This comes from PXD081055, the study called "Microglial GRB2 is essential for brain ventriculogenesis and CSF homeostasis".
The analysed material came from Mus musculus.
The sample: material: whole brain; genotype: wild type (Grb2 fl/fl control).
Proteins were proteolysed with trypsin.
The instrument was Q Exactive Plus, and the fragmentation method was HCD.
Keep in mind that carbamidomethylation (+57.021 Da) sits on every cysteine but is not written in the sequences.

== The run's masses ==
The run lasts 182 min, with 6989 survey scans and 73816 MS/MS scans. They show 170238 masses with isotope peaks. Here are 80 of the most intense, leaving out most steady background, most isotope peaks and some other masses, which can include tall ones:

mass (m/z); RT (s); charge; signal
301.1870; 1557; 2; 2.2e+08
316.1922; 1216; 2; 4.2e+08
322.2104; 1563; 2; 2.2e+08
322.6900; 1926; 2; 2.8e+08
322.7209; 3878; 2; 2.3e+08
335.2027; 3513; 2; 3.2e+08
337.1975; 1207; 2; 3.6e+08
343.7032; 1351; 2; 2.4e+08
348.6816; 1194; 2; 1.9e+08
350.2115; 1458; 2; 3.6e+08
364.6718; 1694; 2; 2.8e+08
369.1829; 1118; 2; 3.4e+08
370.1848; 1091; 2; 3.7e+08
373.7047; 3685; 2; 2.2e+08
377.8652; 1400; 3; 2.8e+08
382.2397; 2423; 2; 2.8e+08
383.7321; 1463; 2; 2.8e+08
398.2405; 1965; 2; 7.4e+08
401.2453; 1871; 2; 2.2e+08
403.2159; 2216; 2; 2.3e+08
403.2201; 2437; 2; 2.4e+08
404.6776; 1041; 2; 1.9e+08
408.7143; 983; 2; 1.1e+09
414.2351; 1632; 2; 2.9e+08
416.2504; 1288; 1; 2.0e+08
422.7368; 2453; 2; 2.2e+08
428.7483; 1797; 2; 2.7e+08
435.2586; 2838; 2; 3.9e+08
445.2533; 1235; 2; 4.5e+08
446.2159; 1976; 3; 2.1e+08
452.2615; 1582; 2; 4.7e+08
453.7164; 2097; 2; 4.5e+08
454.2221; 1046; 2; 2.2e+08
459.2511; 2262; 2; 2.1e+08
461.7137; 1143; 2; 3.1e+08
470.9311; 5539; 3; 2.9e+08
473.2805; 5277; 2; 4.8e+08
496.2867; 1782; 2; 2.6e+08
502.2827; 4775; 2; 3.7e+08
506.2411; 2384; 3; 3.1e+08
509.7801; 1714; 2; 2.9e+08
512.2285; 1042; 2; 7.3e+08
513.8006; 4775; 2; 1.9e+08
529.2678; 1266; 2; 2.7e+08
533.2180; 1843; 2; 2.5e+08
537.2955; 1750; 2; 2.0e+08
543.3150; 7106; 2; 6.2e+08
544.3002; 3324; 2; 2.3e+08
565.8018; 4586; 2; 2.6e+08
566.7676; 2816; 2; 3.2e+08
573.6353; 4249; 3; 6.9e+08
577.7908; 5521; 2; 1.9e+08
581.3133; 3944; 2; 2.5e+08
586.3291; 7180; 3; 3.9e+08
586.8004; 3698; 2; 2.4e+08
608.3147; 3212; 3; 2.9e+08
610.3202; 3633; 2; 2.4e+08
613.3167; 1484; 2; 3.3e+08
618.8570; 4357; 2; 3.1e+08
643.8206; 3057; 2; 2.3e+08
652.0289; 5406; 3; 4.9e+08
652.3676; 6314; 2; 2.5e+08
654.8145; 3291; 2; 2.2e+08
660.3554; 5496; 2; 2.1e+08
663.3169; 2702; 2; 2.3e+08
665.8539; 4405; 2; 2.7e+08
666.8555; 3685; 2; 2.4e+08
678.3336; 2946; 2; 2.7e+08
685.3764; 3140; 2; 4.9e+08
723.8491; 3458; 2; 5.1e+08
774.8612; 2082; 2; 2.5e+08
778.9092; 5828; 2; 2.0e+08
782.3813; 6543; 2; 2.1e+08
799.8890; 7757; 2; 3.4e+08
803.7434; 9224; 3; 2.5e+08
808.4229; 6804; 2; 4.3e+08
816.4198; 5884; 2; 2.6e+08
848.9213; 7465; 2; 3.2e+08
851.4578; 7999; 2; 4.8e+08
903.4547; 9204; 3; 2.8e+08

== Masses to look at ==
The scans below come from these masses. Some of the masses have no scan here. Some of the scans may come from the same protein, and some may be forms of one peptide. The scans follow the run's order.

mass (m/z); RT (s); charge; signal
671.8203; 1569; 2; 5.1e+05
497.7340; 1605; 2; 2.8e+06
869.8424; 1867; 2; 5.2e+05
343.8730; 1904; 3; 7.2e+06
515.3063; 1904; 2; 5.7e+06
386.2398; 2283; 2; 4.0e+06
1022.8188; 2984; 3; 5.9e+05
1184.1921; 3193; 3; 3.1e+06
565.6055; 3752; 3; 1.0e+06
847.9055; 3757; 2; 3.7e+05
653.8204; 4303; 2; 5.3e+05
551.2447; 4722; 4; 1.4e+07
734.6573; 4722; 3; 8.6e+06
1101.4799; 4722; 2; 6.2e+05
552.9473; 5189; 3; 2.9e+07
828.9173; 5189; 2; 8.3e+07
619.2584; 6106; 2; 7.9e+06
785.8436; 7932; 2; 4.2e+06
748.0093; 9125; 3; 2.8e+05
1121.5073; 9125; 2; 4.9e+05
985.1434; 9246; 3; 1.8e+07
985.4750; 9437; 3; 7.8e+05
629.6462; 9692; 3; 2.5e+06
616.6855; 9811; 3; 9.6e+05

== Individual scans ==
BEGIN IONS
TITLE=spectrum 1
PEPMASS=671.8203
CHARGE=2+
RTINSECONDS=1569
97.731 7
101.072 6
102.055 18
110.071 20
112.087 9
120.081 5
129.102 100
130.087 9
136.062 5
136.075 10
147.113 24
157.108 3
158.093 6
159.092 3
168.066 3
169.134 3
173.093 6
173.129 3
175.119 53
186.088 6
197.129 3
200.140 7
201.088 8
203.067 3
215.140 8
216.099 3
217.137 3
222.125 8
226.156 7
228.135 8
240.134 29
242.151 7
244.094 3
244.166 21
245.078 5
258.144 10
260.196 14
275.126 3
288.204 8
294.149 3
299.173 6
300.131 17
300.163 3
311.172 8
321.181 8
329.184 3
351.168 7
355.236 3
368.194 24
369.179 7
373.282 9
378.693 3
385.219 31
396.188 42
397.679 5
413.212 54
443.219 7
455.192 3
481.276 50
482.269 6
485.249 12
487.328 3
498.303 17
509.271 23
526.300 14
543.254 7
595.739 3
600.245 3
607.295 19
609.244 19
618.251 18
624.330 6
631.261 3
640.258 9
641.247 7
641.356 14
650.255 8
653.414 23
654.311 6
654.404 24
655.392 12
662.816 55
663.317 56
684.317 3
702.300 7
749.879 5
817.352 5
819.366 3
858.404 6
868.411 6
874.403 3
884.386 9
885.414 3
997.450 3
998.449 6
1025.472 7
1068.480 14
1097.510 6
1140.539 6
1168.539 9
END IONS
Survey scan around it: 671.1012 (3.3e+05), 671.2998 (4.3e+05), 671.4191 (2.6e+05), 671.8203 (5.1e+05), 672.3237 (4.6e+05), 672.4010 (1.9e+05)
Candidate peptides:
1. EKAEEDRYFR (confidence 0.99)
Matched peaks: p-NH3 2+ = 663.32, p-H2O 2+ = 662.82, y1 = 175.12, b2-H2O = 240.13, y9 2+ = 607.30, a1 = 102.06, y4 = 641.36, y8-NH3 = 1068.48, y3 = 485.25, b2 = 258.14, immonium Y = 136.08, immonium R-NH3 = 112.09, b9 = 1168.54, b3-H2O = 311.17, y6 2+ = 443.22, y8 2+ = 543.25, b6 = 702.30, a9 = 1140.54, b7 = 858.40, y1-NH3 = 158.09, y6-NH3 = 868.41, y4-NH3 = 624.33, immonium F = 120.08, y7-NH3 = 997.45, b3 = 329.18, y5 2+ = 378.69, y1-H2O = 157.11, y6 = 885.41

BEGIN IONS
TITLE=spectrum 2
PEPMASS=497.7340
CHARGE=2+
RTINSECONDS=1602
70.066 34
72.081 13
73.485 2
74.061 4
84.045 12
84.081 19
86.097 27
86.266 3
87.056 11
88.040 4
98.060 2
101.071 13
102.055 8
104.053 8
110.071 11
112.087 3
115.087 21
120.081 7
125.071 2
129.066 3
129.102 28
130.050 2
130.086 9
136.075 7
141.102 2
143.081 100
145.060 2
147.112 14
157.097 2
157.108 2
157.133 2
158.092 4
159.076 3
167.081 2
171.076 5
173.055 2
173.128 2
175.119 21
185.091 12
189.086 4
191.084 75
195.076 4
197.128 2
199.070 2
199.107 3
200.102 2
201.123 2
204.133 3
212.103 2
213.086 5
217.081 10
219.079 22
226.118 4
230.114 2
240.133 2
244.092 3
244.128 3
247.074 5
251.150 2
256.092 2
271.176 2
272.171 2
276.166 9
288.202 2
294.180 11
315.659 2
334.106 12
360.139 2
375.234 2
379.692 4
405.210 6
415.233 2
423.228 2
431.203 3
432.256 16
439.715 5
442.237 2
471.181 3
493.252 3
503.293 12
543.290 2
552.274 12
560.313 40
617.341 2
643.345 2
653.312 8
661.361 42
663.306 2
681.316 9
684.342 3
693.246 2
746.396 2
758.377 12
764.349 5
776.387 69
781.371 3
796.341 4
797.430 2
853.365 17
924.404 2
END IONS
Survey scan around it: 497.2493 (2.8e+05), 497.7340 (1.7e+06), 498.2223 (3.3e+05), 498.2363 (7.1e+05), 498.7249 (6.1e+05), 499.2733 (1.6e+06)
Candidate peptides:
1. SMDTGAGSIR (confidence 0.99)
Matched peaks: a2 = 191.08, y8 = 776.39, y7 = 661.36, y6 = 560.31, immonium L/I = 86.10, b2 = 219.08, y1 = 175.12, y4 = 432.26, internal GA-CO = 101.07, y8-H2O = 758.38, b3 = 334.11, y5 = 503.29, internal DT = 217.08, immonium M = 104.05, internal MD = 247.07, y8-H2O 2+ = 379.69, internal DT-CO = 189.09, immonium D = 88.04, y1-NH3 = 158.09, immonium T = 74.06, internal TG = 159.08, internal GA = 129.07, immonium R-NH3 = 112.09, internal DT-H2O = 199.07, y4-NH3 = 415.23, y1-H2O = 157.11, y2 = 288.20, y2-NH3 = 271.18, internal SI-CO = 173.13, y3 = 375.23, internal TGA = 230.11, y7-H2O = 643.35, internal GS = 145.06, internal SI = 201.12, y6-NH3 = 543.29, internal TGA-H2O = 212.10

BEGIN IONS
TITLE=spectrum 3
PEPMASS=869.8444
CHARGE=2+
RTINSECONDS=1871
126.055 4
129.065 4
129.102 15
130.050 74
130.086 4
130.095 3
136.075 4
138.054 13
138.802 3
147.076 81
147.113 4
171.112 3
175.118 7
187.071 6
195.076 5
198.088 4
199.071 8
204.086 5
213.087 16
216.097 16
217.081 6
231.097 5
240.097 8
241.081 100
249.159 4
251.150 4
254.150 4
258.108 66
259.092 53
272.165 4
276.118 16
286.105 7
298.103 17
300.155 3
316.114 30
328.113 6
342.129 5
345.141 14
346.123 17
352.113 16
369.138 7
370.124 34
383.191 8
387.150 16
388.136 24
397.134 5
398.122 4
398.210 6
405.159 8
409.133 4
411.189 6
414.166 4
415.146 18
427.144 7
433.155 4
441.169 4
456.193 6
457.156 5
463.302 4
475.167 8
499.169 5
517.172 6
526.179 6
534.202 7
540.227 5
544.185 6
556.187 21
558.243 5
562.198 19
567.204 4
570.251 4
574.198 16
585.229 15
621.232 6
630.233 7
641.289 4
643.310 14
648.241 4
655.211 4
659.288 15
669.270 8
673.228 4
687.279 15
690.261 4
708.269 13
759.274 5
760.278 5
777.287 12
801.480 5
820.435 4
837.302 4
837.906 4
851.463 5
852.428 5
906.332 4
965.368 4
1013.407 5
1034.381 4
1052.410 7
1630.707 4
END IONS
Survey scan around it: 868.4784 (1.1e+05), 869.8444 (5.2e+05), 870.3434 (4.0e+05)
Candidate peptides:
1. EEEEGISQESSEEEQ (confidence 0.99)
Matched peaks: b2-H2O = 241.08, y1 = 147.08, y1-NH3 = 130.05, y2-H2O = 258.11, b2 = 259.09, b3-H2O = 370.12, internal EEG = 316.11, b3 = 388.14, b5-H2O = 556.19, internal SEE = 346.12, internal EEG-H2O = 298.10, y3-H2O = 387.15, y2 = 276.12, b5 = 574.20, internal SQ = 216.10, a6 = 659.29, b6 = 687.28, internal SQE = 345.14, y6 = 708.27, b6-H2O = 669.27, y3 = 405.16, internal SEEE = 475.17, internal ES-H2O = 199.07, y4 = 534.20, y9 = 1052.41, internal SEE-H2O = 328.11, internal ES = 217.08, internal EG = 187.07, y5 = 621.23, b4 = 517.17, b4-H2O = 499.17, b9-H2O = 1013.41, a2 = 231.10, y9-H2O = 1034.38, y7 = 837.30, y8 = 965.37, y6-H2O = 690.26, internal ESSE = 433.16, internal SQ-H2O = 198.09, y1-H2O = 129.07, internal EGI = 300.16, internal GI = 171.11

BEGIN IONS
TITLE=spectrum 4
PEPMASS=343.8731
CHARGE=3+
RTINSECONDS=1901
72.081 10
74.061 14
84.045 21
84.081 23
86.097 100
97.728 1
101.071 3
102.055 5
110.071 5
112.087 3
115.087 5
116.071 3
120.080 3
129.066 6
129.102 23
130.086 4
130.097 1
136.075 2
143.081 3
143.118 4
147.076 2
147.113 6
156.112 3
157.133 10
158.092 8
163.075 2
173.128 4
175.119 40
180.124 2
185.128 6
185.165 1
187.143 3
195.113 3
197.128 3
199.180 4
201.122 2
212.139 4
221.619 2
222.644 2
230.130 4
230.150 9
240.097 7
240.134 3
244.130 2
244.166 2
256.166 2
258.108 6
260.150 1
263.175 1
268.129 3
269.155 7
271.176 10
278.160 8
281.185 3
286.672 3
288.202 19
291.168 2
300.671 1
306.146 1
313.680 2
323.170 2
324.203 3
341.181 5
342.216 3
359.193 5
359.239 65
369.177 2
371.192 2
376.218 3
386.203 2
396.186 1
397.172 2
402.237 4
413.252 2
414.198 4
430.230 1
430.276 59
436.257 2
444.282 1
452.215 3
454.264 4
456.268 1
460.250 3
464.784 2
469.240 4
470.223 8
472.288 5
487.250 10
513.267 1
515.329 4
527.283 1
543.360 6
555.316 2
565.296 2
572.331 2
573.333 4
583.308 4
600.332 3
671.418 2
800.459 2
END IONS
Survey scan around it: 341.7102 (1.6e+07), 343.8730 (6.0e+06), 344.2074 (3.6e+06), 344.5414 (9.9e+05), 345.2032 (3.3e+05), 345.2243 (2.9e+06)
Candidate peptides:
1. TKEQLAALR (confidence 0.99)
Matched peaks: immonium L/I = 86.10, y3 = 359.24, y4 = 430.28, y1 = 175.12, immonium K-NH3 = 84.08, immonium E-H2O = 84.05, y2 = 288.20, a1 = 74.06, y2-NH3 = 271.18, b4 = 487.25, internal LA-CO = 157.13, b2 = 230.15, y1-NH3 = 158.09, b4-NH3 = 470.22, internal EQ-H2O = 240.10, internal EQ = 258.11, internal LA = 185.13, y5 = 543.36, b3-H2O = 341.18, immonium E = 102.06, internal AA-CO = 115.09, b3 = 359.19, b2-H2O = 212.14, b4-H2O = 469.24, b5-NH3 = 583.31, immonium Q = 101.07, internal AA = 143.08, y3-NH3 = 342.22, b5 = 600.33, immonium R-NH3 = 112.09, y8 2+ = 464.78, y4-NH3 = 413.25, y6 = 671.42, internal LAA = 256.17, y3 2+ = 180.12, internal KEQ = 386.20, b4 2+ = 244.13, internal EQL = 371.19, y7 = 800.46, y8-NH3 2+ = 456.27, b5 2+ = 300.67

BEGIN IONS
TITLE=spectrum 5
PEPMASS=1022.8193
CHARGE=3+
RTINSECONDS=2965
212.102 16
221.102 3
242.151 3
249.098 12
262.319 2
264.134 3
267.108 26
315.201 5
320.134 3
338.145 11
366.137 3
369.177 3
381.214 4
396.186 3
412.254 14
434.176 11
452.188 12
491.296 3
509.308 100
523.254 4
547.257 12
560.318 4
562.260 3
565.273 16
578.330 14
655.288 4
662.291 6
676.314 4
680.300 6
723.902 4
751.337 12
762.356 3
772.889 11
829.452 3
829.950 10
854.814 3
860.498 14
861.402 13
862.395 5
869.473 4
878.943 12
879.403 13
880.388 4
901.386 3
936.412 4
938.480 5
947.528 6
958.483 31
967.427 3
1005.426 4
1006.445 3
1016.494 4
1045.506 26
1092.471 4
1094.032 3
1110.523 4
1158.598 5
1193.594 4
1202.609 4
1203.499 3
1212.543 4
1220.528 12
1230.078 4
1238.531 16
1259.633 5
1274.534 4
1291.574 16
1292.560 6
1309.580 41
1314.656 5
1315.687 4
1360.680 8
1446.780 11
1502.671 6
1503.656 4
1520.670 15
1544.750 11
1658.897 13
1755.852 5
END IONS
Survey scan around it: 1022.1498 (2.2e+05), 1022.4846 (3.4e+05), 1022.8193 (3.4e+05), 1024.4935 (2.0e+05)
Candidate peptides:
1. GLAGAIVVSGRCGEESGGASQ[Deamidated]RLWESM[Oxidation]ER (confidence 0.30)
Matched peaks: y3-NH3 = 434.18, y23 2+ = 1292.56, y13 2+ = 762.36, b3 = 242.15, b11 2+ = 491.30

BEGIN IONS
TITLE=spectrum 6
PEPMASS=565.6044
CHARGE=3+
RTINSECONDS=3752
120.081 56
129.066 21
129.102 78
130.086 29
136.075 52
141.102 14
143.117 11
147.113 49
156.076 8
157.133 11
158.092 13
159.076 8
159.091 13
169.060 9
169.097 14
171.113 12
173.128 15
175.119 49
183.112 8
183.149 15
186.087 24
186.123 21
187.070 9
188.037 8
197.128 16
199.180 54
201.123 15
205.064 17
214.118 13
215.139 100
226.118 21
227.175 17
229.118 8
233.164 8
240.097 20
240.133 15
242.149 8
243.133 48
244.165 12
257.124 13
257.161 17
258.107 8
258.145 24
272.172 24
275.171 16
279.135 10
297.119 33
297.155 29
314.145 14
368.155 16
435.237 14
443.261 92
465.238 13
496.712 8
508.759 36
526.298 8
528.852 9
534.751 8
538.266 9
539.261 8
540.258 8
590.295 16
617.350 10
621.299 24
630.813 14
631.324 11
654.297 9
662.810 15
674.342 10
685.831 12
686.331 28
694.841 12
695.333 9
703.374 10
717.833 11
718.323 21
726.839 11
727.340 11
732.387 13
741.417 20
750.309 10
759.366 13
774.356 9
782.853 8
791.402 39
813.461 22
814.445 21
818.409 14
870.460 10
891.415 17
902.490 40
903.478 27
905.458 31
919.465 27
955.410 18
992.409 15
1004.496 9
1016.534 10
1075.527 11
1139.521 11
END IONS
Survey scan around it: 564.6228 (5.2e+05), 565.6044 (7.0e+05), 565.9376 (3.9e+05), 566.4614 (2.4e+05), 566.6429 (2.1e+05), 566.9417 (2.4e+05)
Candidate peptides:
1. LEQGQAIDDLM[Oxidation]PAQK + a sodium ion in place of a proton (+21.982 Da) (site open) (confidence 0.90)
Matched peaks: a2 = 215.14, y4 = 443.26, y1-H2O = 129.10, y1 = 147.11, b2 = 243.13, y1-NH3 = 130.09, internal PAQ = 297.16, y2-NH3 = 258.15, y13-NH3 2+ = 718.32, y8 = 955.41, y2-H2O = 257.16, y8-CH4SO = 891.42, y5 = 590.30, y2 = 275.17, y12 2+ = 662.81, y7 = 818.41, internal QGQ = 314.15, y12-CH4SO 2+ = 630.81, internal GQA = 257.12, y13-CH4SO 2+ = 694.84, y13-H2O 2+ = 717.83, y10 = 1139.52, y13 2+ iso1 = 727.34, y13 2+ = 726.84, y6 = 703.37, b5-H2O = 538.27, y12-NH3 2+ = 654.30, y9-CH4SO = 1004.50, y5-CH4SO = 526.30, y9 2+ = 534.75, y14-NH3 2+ = 782.85

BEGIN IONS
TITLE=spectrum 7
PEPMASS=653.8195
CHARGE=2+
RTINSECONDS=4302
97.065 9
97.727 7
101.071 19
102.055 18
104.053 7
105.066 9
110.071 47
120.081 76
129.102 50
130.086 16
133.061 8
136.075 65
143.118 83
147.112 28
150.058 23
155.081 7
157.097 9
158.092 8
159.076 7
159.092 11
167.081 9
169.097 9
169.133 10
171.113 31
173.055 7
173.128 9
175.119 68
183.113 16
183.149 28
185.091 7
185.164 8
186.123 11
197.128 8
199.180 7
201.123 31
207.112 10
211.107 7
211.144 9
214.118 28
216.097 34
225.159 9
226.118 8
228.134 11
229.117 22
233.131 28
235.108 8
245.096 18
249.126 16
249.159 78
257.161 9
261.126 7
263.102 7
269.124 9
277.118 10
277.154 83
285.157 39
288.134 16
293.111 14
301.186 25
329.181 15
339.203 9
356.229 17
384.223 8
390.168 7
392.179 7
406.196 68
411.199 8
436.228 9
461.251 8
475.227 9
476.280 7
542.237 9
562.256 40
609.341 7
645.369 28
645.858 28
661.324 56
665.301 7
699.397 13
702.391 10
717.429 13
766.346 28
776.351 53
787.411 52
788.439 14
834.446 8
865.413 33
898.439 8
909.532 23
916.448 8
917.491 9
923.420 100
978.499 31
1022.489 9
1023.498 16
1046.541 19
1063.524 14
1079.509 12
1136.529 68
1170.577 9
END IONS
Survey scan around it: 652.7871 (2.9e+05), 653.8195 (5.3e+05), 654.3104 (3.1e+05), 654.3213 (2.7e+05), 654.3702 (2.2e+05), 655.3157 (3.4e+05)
Candidate peptides:
1. AVGGVFDVSNADR (confidence 0.99)
Matched peaks: y8 = 923.42, a2 = 143.12, immonium F = 120.08, y1 = 175.12, y11 = 1136.53, y6 = 661.32, y7 = 776.35, y5 = 562.26, b4 = 285.16, b2 = 171.11, internal VGG = 214.12, a5 = 356.23, y10 = 1079.51, b3 = 228.13, y4 = 475.23, a4 = 257.16, y9 = 1022.49, b5 = 384.22, y1-NH3 = 158.09

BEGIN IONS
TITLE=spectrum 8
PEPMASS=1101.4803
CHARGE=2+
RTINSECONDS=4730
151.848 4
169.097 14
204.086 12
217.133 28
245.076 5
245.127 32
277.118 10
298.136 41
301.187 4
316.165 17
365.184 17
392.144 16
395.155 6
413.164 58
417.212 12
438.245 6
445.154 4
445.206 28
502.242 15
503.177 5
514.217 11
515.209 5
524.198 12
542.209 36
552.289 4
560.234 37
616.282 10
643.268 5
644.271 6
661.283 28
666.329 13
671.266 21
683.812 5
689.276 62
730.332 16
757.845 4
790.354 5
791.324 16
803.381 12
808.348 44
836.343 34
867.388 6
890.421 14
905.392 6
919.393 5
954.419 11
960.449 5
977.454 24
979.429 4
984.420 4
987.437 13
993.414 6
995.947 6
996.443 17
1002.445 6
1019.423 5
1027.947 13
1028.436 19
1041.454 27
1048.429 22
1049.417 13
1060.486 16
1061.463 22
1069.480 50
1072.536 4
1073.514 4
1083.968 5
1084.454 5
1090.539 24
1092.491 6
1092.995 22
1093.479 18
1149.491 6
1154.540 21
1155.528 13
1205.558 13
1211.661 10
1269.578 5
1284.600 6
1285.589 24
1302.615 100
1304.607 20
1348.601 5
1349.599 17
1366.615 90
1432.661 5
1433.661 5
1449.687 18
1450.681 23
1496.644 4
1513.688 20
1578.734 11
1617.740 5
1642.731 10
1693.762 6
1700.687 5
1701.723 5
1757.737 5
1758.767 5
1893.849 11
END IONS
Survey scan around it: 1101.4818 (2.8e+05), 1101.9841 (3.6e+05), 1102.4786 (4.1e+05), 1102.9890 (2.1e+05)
Candidate peptides:
1. FPAEDEFPDLSSHNNHM[Oxidation]AK (confidence 0.99)
Matched peaks: y12-CH4SO = 1302.62, y12 = 1366.62, b6 = 689.28, internal PAED = 413.16, p-CH4SO 2+ = 1069.48, a7 = 808.35, b5 = 560.23, internal PAEDE = 542.21, b7 = 836.34, b2 = 245.13, b4 = 445.21, a6 = 661.28, a2 = 217.13, y9 = 1041.45, y10-CH4SO = 1090.54, y9-CH4SO = 977.45, y13-CH4SO iso1 = 1450.68, b9 = 1048.43, b6-H2O = 671.27, y10 = 1154.54, y13 = 1513.69, b18 2+ = 1028.44, y13-CH4SO = 1449.69, b3 = 316.17, y3 = 365.18, y12-NH3 = 1349.60, internal DEF = 392.14, y6 = 730.33, y4 = 502.24, y8-CH4SO = 890.42, y18 2+ = 1027.95, y6-CH4SO = 666.33, y11-CH4SO = 1205.56, a4 = 417.21, y14-CH4SO = 1578.73, y8 = 954.42, y14 = 1642.73, y5 = 616.28, y4-CH4SO = 438.25, y7 = 867.39, y15-CH4SO = 1693.76, y18-CH4SO 2+ = 995.95, p-H2O 2+ = 1092.49, y12 2+ = 683.81, y12-H2O = 1348.60, y15 = 1757.74, b15 = 1700.69, b16 2+ = 919.39, b18-H2O 2+ = 1019.42, y11 = 1269.58, y5-CH4SO = 552.29, y17 2+ = 979.43, internal AEDE = 445.15, y3-CH4SO = 301.19, y13-NH3 = 1496.64

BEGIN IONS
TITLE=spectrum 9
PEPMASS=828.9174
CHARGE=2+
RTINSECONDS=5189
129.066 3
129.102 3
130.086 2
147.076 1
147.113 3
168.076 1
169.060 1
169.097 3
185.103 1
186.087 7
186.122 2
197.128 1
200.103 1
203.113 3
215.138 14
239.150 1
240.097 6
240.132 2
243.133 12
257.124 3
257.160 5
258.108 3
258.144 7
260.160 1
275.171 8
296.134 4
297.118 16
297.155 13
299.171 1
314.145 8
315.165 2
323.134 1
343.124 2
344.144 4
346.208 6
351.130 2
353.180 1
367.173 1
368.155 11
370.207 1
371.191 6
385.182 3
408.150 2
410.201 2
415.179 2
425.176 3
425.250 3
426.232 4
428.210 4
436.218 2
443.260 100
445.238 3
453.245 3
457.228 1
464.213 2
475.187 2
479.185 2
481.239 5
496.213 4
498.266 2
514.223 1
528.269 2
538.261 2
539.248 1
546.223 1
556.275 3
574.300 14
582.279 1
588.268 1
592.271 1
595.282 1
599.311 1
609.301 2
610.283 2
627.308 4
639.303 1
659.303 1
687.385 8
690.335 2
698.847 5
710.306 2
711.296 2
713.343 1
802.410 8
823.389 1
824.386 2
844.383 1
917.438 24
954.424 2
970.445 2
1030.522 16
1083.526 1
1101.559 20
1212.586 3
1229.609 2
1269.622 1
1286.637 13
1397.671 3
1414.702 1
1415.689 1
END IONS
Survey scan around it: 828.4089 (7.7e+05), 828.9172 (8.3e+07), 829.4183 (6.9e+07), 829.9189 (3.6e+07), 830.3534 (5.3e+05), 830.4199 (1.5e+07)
Against scan 6, the neutral mass is about 37.97 Da lighter. Recurring here: that scan's b2, y1, y2 and y4. Shifted by that mass: that scan's y8 to 917.44, y10 to 1101.56.
Candidate peptides:
1. LEQGQAIDDLMPAQK (confidence 0.99)
Matched peaks: y4 = 443.26, y8 = 917.44, y10 = 1101.56, y9 = 1030.52, y5 = 574.30, a2 = 215.14, internal PAQ = 297.16, y12 = 1286.64, b2 = 243.13, y6 = 687.39, internal QGQ = 314.15, y7 = 802.41, y2 = 275.17, internal QG = 186.09, y2-NH3 = 258.14, internal EQ-H2O = 240.10, y3 = 346.21, b3 = 371.19, y2-H2O = 257.16, y13-H2O 2+ = 698.85, y4-NH3 = 426.23, internal IDD = 344.14, b6 = 627.31, b4 = 428.21, y13-NH3 = 1397.67, internal EQ = 258.11, b5 = 556.28, internal GQA = 257.12, y1 = 147.11, y4-H2O = 425.25, internal QGQA = 385.18, y11-NH3 = 1212.59, internal PA = 169.10, y1-H2O = 129.10, y11 = 1229.61, internal DDLM = 475.19, b6-H2O = 609.30, b6-NH3 = 610.28, b4-H2O = 410.20, internal AIDD = 415.18, y1-NH3 = 130.09, b5-H2O = 538.26, b9 = 970.45, b5-NH3 = 539.25, internal IDDL = 457.23, internal QA = 200.10, b3-H2O = 353.18, internal GQAI = 370.21, y12-NH3 = 1269.62, a6 = 599.31, b10 = 1083.53, y13 = 1414.70

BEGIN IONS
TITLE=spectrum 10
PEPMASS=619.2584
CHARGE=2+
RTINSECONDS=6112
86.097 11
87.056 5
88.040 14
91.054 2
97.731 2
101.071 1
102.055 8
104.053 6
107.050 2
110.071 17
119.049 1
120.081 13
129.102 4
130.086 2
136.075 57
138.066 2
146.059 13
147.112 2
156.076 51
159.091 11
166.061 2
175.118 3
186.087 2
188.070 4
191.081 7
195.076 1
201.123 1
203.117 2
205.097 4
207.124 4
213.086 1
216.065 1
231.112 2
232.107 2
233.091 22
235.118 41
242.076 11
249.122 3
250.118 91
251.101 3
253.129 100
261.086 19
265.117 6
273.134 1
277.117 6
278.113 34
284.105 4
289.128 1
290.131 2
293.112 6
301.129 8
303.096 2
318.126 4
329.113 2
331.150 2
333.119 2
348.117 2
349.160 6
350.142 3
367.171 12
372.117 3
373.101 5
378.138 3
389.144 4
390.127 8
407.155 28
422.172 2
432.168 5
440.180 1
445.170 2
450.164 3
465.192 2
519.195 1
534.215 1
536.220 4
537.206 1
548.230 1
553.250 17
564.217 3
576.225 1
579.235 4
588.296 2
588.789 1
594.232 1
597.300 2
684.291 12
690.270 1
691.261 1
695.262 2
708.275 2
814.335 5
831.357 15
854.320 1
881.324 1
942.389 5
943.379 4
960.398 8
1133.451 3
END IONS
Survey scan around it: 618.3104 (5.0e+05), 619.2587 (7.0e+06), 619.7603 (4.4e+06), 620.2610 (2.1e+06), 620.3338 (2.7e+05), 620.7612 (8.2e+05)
Candidate peptides:
1. NYEFMWNPH (confidence 0.99)
Matched peaks: y2 = 253.13, a2 = 250.12, immonium Y = 136.08, y1 = 156.08, y2-H2O = 235.12, b2 = 278.11, b3 = 407.16, b2-NH3 = 261.09, immonium H = 110.07, y4 = 553.25, y6 = 831.36, immonium F = 120.08, y3 = 367.17, y5 = 684.29, immonium W = 159.09, immonium E = 102.06, internal WN = 301.13, b3-NH3 = 390.13, y7 = 960.40, internal YE = 293.11, internal EF = 277.12, internal YE-CO = 265.12, immonium M = 104.05, y3-H2O = 349.16, internal MWN = 432.17, y6-NH3 = 814.34, y7-H2O = 942.39, a1 = 87.06, internal MW = 318.13, b3-H2O = 389.14, y7-NH3 = 943.38, internal FMWN = 579.24, y3-NH3 = 350.14, internal EF-CO = 249.12, internal FMW = 465.19, y1-H2O = 138.07, internal MW-CO = 290.13, internal YEF-H2O = 422.17, internal WN-CO = 273.13, internal EFMW = 594.23, internal YEF = 440.18, b6-NH3 = 854.32

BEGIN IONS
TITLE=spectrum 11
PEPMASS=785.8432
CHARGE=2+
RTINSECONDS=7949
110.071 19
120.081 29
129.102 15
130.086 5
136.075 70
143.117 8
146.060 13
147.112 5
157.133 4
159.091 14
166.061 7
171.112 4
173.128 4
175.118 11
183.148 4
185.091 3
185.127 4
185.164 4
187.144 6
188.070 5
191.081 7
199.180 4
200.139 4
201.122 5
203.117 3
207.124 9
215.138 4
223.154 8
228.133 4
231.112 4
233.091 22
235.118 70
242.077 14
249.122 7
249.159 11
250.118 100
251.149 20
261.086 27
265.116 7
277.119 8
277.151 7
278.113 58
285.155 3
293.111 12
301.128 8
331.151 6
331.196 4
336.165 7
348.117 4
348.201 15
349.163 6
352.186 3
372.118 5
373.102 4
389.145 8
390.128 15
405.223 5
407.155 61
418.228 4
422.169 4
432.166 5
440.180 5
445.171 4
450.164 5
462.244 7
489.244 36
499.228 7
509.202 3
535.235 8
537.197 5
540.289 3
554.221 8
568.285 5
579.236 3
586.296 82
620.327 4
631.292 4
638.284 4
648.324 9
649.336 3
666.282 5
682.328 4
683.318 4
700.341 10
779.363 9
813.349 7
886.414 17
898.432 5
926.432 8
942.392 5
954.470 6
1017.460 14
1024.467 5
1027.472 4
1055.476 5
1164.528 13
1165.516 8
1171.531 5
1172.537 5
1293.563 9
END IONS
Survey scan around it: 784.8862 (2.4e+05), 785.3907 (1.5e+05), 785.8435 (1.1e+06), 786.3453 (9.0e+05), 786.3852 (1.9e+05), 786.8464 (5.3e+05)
Relative to scan 10, this peptide measures about 333.17 Da heavier. Shared peaks include scan 10's b2 and b3. Moved by the same mass: scan 10's y1 to 489.24 (y4 here), y2 to 586.30 (y5 here), y3 to 700.34 (y6 here), y4 to 886.41 (y7 here), y5 to 1017.46 (y8 here).
Candidate peptides:
1. NYEFMWNPHLGY (confidence 0.99)
Matched peaks: a2 = 250.12, y5 = 586.30, internal PH = 235.12, immonium Y = 136.08, b3 = 407.16, b2 = 278.11, y4 = 489.24, immonium F = 120.08, b2-NH3 = 261.09, internal HL = 251.15, immonium H = 110.07, y7 = 886.41, b3-NH3 = 390.13, internal PHL = 348.20, immonium W = 159.09, y8 = 1017.46, y9 = 1164.53, internal YE = 293.11, y6 = 700.34, internal PH-CO = 207.12, y10 = 1293.56, b4 = 554.22, internal LG-CO = 143.12, internal HL-CO = 223.15, internal EF = 277.12, internal WN = 301.13, b3-H2O = 389.15, internal EF-CO = 249.12, internal YE-CO = 265.12, internal NPHL = 462.24, internal NPH = 349.16, internal MWN = 432.17, internal PHLG = 405.22, b4-NH3 = 537.20, internal YEF = 440.18, y6-NH3 = 683.32, internal LG = 171.11, y10-H2O 2+ = 638.28, internal YEF-H2O = 422.17, internal FMWN = 579.24, y3 = 352.19

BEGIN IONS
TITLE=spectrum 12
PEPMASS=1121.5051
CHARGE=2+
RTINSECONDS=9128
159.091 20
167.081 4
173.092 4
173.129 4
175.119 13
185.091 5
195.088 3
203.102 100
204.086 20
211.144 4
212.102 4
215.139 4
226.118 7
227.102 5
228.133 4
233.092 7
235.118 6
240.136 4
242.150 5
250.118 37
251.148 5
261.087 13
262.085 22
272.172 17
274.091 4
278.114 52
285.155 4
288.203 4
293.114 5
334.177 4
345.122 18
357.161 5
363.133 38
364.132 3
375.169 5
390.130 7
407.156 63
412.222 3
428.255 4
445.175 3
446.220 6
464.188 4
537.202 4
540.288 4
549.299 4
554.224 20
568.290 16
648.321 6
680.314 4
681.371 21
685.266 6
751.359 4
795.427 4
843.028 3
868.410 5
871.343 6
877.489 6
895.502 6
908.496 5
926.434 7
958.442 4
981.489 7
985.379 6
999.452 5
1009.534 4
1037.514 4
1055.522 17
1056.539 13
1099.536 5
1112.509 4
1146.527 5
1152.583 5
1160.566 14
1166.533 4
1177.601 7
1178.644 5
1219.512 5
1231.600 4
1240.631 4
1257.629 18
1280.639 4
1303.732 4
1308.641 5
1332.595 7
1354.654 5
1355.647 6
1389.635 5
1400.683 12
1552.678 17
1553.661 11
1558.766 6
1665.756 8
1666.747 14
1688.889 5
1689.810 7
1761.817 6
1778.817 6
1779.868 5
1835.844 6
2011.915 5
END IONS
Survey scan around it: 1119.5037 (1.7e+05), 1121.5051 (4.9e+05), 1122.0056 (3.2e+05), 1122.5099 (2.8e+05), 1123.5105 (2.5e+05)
Compared with scan 11, this peptide measures about 671.32 Da heavier. Shared peaks include scan 11's b2, b3 and b4. Shifted by that mass: that scan's y4 to 1160.57 (y10 here), y5 to 1257.63 (y11 here), y9 to 1835.84 (y15 here).
Candidate peptides:
1. NYEFMWNPHLGYILTCPS (confidence 0.99)
Matched peaks: y2 = 203.10, b3 = 407.16, b2 = 278.11, y3 = 363.13, a2 = 250.12, internal TC = 262.09, internal PHLGYI = 681.37, b4 = 554.22, immonium W = 159.09, y11 = 1257.63, y3-H2O = 345.12, b12 = 1552.68, internal PHLGY = 568.29, y10 = 1160.57, b13 iso1 = 1666.75, b2-NH3 = 261.09, b13 = 1665.76, b10 = 1332.60, b3-NH3 = 390.13, y15 = 1835.84, b6 = 871.34, b14-NH3 = 1761.82, internal PH = 235.12, b5 = 685.27, b7 = 985.38, b14 = 1778.82, y12-NH3 iso1 = 1355.65, internal LTC = 375.17, y12-NH3 = 1354.65, internal HL = 251.15, y2-H2O = 185.09, internal LTC-H2O = 357.16, internal YE = 293.11, b9 = 1219.51, internal NP = 212.10, b4-NH3 = 537.20, internal LT = 215.14, p-H2O 2+ = 1112.51, internal LGY = 334.18, y4 = 464.19

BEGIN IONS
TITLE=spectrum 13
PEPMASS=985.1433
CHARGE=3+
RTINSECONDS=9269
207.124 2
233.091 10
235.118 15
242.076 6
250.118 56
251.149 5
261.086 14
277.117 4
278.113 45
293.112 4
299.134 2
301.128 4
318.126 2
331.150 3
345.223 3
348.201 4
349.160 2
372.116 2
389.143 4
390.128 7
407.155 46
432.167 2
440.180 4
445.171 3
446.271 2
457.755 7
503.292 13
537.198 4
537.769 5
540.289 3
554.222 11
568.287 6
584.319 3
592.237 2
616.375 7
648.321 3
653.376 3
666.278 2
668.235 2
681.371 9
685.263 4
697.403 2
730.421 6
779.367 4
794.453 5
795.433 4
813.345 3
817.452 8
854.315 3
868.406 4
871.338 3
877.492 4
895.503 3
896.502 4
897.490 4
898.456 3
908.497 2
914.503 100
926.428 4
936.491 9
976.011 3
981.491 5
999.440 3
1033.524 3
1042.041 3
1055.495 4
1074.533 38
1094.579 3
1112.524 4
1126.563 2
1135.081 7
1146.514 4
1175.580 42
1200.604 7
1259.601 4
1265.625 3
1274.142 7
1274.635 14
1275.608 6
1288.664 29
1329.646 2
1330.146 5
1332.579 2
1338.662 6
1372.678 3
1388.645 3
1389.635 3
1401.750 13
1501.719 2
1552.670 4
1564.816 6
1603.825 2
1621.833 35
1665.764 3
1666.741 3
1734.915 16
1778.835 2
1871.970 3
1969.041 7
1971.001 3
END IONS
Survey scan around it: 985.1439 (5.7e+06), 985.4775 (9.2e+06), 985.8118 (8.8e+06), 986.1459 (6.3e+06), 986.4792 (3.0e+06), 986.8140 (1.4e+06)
Against scan 12, the neutral mass is about 711.41 Da heavier. Shared peaks include that scan's b2, b3, b4, b5, b6, b10, b12 and b14. Moved by the same mass: scan 12's y2 to 914.50 (y9 here), y3 to 1074.53 (y10 here), y4 to 1175.58 (y11 here), y10 to 1871.97 (y17 here), y11 to 1969.04 (y18 here).
Candidate peptides:
1. NYEFMWNPHLGYILTCPSNLGTGLR (confidence 0.99)
Matched peaks: y9 = 914.50, a2 = 250.12, b3 = 407.16, b2 = 278.11, y11 = 1175.58, y10 = 1074.53, y15 = 1621.83, y12 = 1288.66, y16 = 1734.92, internal PH = 235.12, b2-NH3 = 261.09, y22 2+ iso1 = 1274.64, y13 = 1401.75, y5 = 503.29, b4 = 554.22, y17 2+ = 936.49, internal PHLGYI = 681.37, y8 = 817.45, y9 2+ = 457.76, y18 = 1969.04, y22 2+ = 1274.14, y20 2+ = 1135.08, y6 = 616.38, y21 2+ = 1200.60, b3-NH3 = 390.13, y23 2+ = 1338.66, y14 = 1564.82, internal PHLGY = 568.29, y7 = 730.42, y10 2+ = 537.77, y23-NH3 2+ = 1330.15, internal HL = 251.15, b4-NH3 = 537.20, internal YE = 293.11, b12 = 1552.67, internal EF = 277.12, b5 = 685.26, internal YEF = 440.18, internal WN = 301.13, internal PHL = 348.20, b3-H2O = 389.14, y17 = 1871.97, y19 2+ = 1042.04, y18-H2O 2+ = 976.01, b6-NH3 = 854.32, b6 = 871.34, y3 = 345.22, y22-NH3 2+ = 1265.63, y19-NH3 2+ = 1033.52, internal PSN = 299.13, internal MW = 318.13, y20-NH3 2+ = 1126.56, y23-H2O 2+ = 1329.65, y4 = 446.27, internal PH-CO = 207.12, internal MWN = 432.17, b10 = 1332.58, b5-NH3 = 668.24, b14 = 1778.84, internal NPH = 349.16, y15-H2O = 1603.83

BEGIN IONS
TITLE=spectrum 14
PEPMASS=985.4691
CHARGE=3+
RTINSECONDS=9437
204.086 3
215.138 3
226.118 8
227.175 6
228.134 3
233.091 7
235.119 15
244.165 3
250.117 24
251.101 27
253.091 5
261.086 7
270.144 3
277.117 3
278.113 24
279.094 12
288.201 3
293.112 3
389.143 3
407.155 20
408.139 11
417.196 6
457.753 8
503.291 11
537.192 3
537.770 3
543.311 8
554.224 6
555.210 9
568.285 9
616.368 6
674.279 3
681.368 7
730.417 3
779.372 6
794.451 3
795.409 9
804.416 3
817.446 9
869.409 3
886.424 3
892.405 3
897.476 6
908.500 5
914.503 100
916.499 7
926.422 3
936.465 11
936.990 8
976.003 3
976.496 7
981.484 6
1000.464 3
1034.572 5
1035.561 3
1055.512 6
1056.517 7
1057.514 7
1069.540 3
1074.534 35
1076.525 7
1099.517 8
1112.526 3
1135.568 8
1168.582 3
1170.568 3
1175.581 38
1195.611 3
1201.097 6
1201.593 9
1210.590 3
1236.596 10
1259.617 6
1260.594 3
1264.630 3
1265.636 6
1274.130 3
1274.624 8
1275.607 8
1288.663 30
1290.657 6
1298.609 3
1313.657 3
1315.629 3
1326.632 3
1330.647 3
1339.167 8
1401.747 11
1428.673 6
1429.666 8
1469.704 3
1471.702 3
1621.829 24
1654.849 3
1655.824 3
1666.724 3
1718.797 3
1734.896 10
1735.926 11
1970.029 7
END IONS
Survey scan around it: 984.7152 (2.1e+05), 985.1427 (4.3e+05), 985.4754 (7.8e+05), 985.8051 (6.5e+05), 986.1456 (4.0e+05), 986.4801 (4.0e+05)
Compared with scan 13, this peptide measures about 0.98 Da heavier. Shared peaks include scan 13's y9, y9 2+, y10, y10 2+, y11, y12, y13 and y15. Moved by the same mass, divided by the ion's charge: that scan's y20 2+ to 1135.57, y21 2+ to 1201.10, y22 2+ to 1274.62.
Candidate peptides:
1. NYEFMWN[Deamidated]PHLGYILTCPSNLGTGLR (confidence 0.75)
Matched peaks: y9 = 914.50, y11 = 1175.58, y10 = 1074.53, y12 = 1288.66, a2 = 250.12, y15 = 1621.83, b2 = 278.11, b3 = 407.16, internal PH = 235.12, y13 = 1401.75, y5 = 503.29, y21 2+ iso1 = 1201.59, y8 = 817.45, internal PHLGY = 568.29, y22 2+ = 1274.62, y20 2+ = 1135.57, y9 2+ = 457.75, y10-NH3 = 1057.51, b2-NH3 = 261.09, y10-H2O = 1056.52, internal PHLGYI = 681.37, y18-NH3 2+ = 976.50, b4 = 554.22, y9-NH3 = 897.48, internal IL = 227.18, y21 2+ = 1201.10, internal NL = 228.13, internal LT = 215.14, internal EF = 277.12, y7 = 730.42, y2 = 288.20, b4-NH3 = 537.19, internal YE = 293.11, y10 2+ = 537.77, b13 = 1666.72, y18-H2O 2+ = 976.00, b3-H2O = 389.14

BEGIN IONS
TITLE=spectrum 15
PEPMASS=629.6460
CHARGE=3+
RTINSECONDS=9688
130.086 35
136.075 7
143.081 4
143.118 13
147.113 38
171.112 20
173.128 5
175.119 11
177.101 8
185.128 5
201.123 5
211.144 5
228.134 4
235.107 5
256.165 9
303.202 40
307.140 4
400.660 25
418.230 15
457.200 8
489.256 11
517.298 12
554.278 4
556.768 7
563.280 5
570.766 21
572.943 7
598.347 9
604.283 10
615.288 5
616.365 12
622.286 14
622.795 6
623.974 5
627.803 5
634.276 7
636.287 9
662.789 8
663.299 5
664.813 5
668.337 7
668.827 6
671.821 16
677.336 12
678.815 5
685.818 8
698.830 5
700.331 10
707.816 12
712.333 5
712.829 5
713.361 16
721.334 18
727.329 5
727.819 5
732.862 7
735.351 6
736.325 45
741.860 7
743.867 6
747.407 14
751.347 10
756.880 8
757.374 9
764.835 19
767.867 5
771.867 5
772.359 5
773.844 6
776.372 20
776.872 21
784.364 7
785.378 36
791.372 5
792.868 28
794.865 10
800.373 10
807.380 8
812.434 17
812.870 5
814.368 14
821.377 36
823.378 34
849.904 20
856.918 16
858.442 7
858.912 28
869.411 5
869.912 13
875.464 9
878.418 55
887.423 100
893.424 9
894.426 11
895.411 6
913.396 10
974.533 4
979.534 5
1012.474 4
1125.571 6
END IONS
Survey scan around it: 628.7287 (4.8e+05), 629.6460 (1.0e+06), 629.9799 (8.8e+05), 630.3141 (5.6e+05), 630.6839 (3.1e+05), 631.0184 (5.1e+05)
Candidate peptides: no reliable match

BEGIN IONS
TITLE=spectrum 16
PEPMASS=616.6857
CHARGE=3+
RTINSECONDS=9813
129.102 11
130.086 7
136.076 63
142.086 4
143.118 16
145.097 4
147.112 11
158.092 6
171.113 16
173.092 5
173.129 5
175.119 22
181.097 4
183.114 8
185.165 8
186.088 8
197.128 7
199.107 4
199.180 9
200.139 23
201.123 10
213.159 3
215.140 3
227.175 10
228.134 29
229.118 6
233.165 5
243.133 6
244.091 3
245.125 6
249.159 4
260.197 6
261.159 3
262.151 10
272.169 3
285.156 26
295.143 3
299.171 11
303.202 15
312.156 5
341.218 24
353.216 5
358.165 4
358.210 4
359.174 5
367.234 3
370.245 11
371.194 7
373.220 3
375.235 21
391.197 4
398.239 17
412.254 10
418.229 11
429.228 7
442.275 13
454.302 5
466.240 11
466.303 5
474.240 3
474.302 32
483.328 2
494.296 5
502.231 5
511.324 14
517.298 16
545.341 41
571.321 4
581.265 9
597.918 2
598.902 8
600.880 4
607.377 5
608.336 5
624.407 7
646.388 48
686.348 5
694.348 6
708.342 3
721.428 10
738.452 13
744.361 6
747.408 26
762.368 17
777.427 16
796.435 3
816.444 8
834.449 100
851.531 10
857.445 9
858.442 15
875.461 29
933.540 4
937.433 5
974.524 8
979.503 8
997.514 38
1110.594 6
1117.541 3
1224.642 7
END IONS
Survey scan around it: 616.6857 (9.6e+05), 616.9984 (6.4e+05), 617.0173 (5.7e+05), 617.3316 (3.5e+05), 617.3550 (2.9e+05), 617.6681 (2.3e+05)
Candidate peptides:
1. VANILINLYGMTAVLSR (confidence 0.99)
Matched peaks: y8 = 834.45, immonium Y = 136.08, y6 = 646.39, y5 = 545.34, y9 = 997.51, y4 = 474.30, internal NI = 228.13, b3 = 285.16, internal NIL = 341.22, internal NI-CO = 200.14, y1 = 175.12, y3 = 375.24, b4 = 398.24, b2 = 171.11, y7 = 777.43, a2 = 143.12, b5 = 511.32, b7 = 738.45, internal ANI = 299.17, a4 = 370.25, internal IL = 227.18, b8 = 851.53, internal LS = 201.12, internal ANIL = 412.25, y2 = 262.15, b7-NH3 = 721.43, internal IL-CO = 199.18, internal AN = 186.09, y8-H2O = 816.44, internal LS-H2O = 183.11, y9-H2O = 979.50, internal VL-CO = 185.17, b6 = 624.41, y11 = 1224.64, y2-NH3 = 245.13, y10 = 1110.59, y1-NH3 = 158.09, internal NILI = 454.30, internal TA = 173.09, b6-NH3 = 607.38, internal LS-CO = 173.13, b5-NH3 = 494.30, internal TA-CO = 145.10, y3-NH3 = 358.21, internal NLY = 391.20, internal VL = 213.16, a5 = 483.33
Probably mixed in: LGFSEVELVQMVVDGVK, charge 3, m/z 617.00; its peaks: y1 = 147.11, y3 = 303.20, y4 = 418.23, y5 = 517.30, y7 = 747.41, b7 = 762.37, y8 = 875.46, b9 = 974.52

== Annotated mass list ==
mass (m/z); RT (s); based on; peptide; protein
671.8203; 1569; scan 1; EKAEEDRYFR; Atp5if1
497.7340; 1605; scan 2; SMDTGAGSIR; Atp5if1
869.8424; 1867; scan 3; EEEEGISQESSEEEQ; Hmga1
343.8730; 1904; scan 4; TKEQLAALR; Atp5if1
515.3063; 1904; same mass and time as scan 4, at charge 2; TKEQLAALR; Atp5if1
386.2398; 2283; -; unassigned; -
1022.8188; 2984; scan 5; GLAGAIVVSGRCGEESGGASQ[Deamidated]RLWESM[Oxidation]ER (only a guess); Phldb1, if the peptide is right
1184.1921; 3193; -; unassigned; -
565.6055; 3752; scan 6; LEQGQAIDDLM[Oxidation]PAQK + a sodium ion in place of a proton (+21.982 Da) (site open); Ckb
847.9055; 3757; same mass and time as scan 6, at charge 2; LEQGQAIDDLM[Oxidation]PAQK, carrying a sodium ion in place of a proton (+21.982 Da) at an undetermined site; Ckb
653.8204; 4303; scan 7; AVGGVFDVSNADR; Ckb
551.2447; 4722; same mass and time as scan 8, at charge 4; FPAEDEFPDLSSHNNHM[Oxidation]AK; Ckb
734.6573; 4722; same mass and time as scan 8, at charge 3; FPAEDEFPDLSSHNNHM[Oxidation]AK; Ckb
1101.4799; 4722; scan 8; FPAEDEFPDLSSHNNHM[Oxidation]AK; Ckb
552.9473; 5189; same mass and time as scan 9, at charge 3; LEQGQAIDDLMPAQK; Ckb
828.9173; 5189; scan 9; LEQGQAIDDLMPAQK; Ckb
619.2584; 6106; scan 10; NYEFMWNPH; Ckb
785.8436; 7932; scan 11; NYEFMWNPHLGY; Ckb
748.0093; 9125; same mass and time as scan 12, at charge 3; NYEFMWNPHLGYILTCPS; Ckb
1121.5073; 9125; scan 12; NYEFMWNPHLGYILTCPS; Ckb
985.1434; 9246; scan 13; NYEFMWNPHLGYILTCPSNLGTGLR; Ckb
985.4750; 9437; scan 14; NYEFMWN[Deamidated]PHLGYILTCPSNLGTGLR (uncertain); Ckb, if the peptide is right
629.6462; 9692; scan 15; unassigned; -
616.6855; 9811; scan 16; VANILINLYGMTAVLSR; Acad9

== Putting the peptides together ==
- Scans 1, 2 and 4: 3 peptides of ATPase inhibitor, mitochondrial (Atp5if1, O35143). These scans cover residues 32-41, 51-60 and 63-71 of its 106 residues.
- Scans 6, 7, 8, 9, 10, 11, 12 and 13: 7 peptides of Creatine kinase B-type (Ckb, Q04447). These scans cover residues 14-32, 268-292, 329-341 and 367-381 of its 381 residues. Scan 14 may belong here too.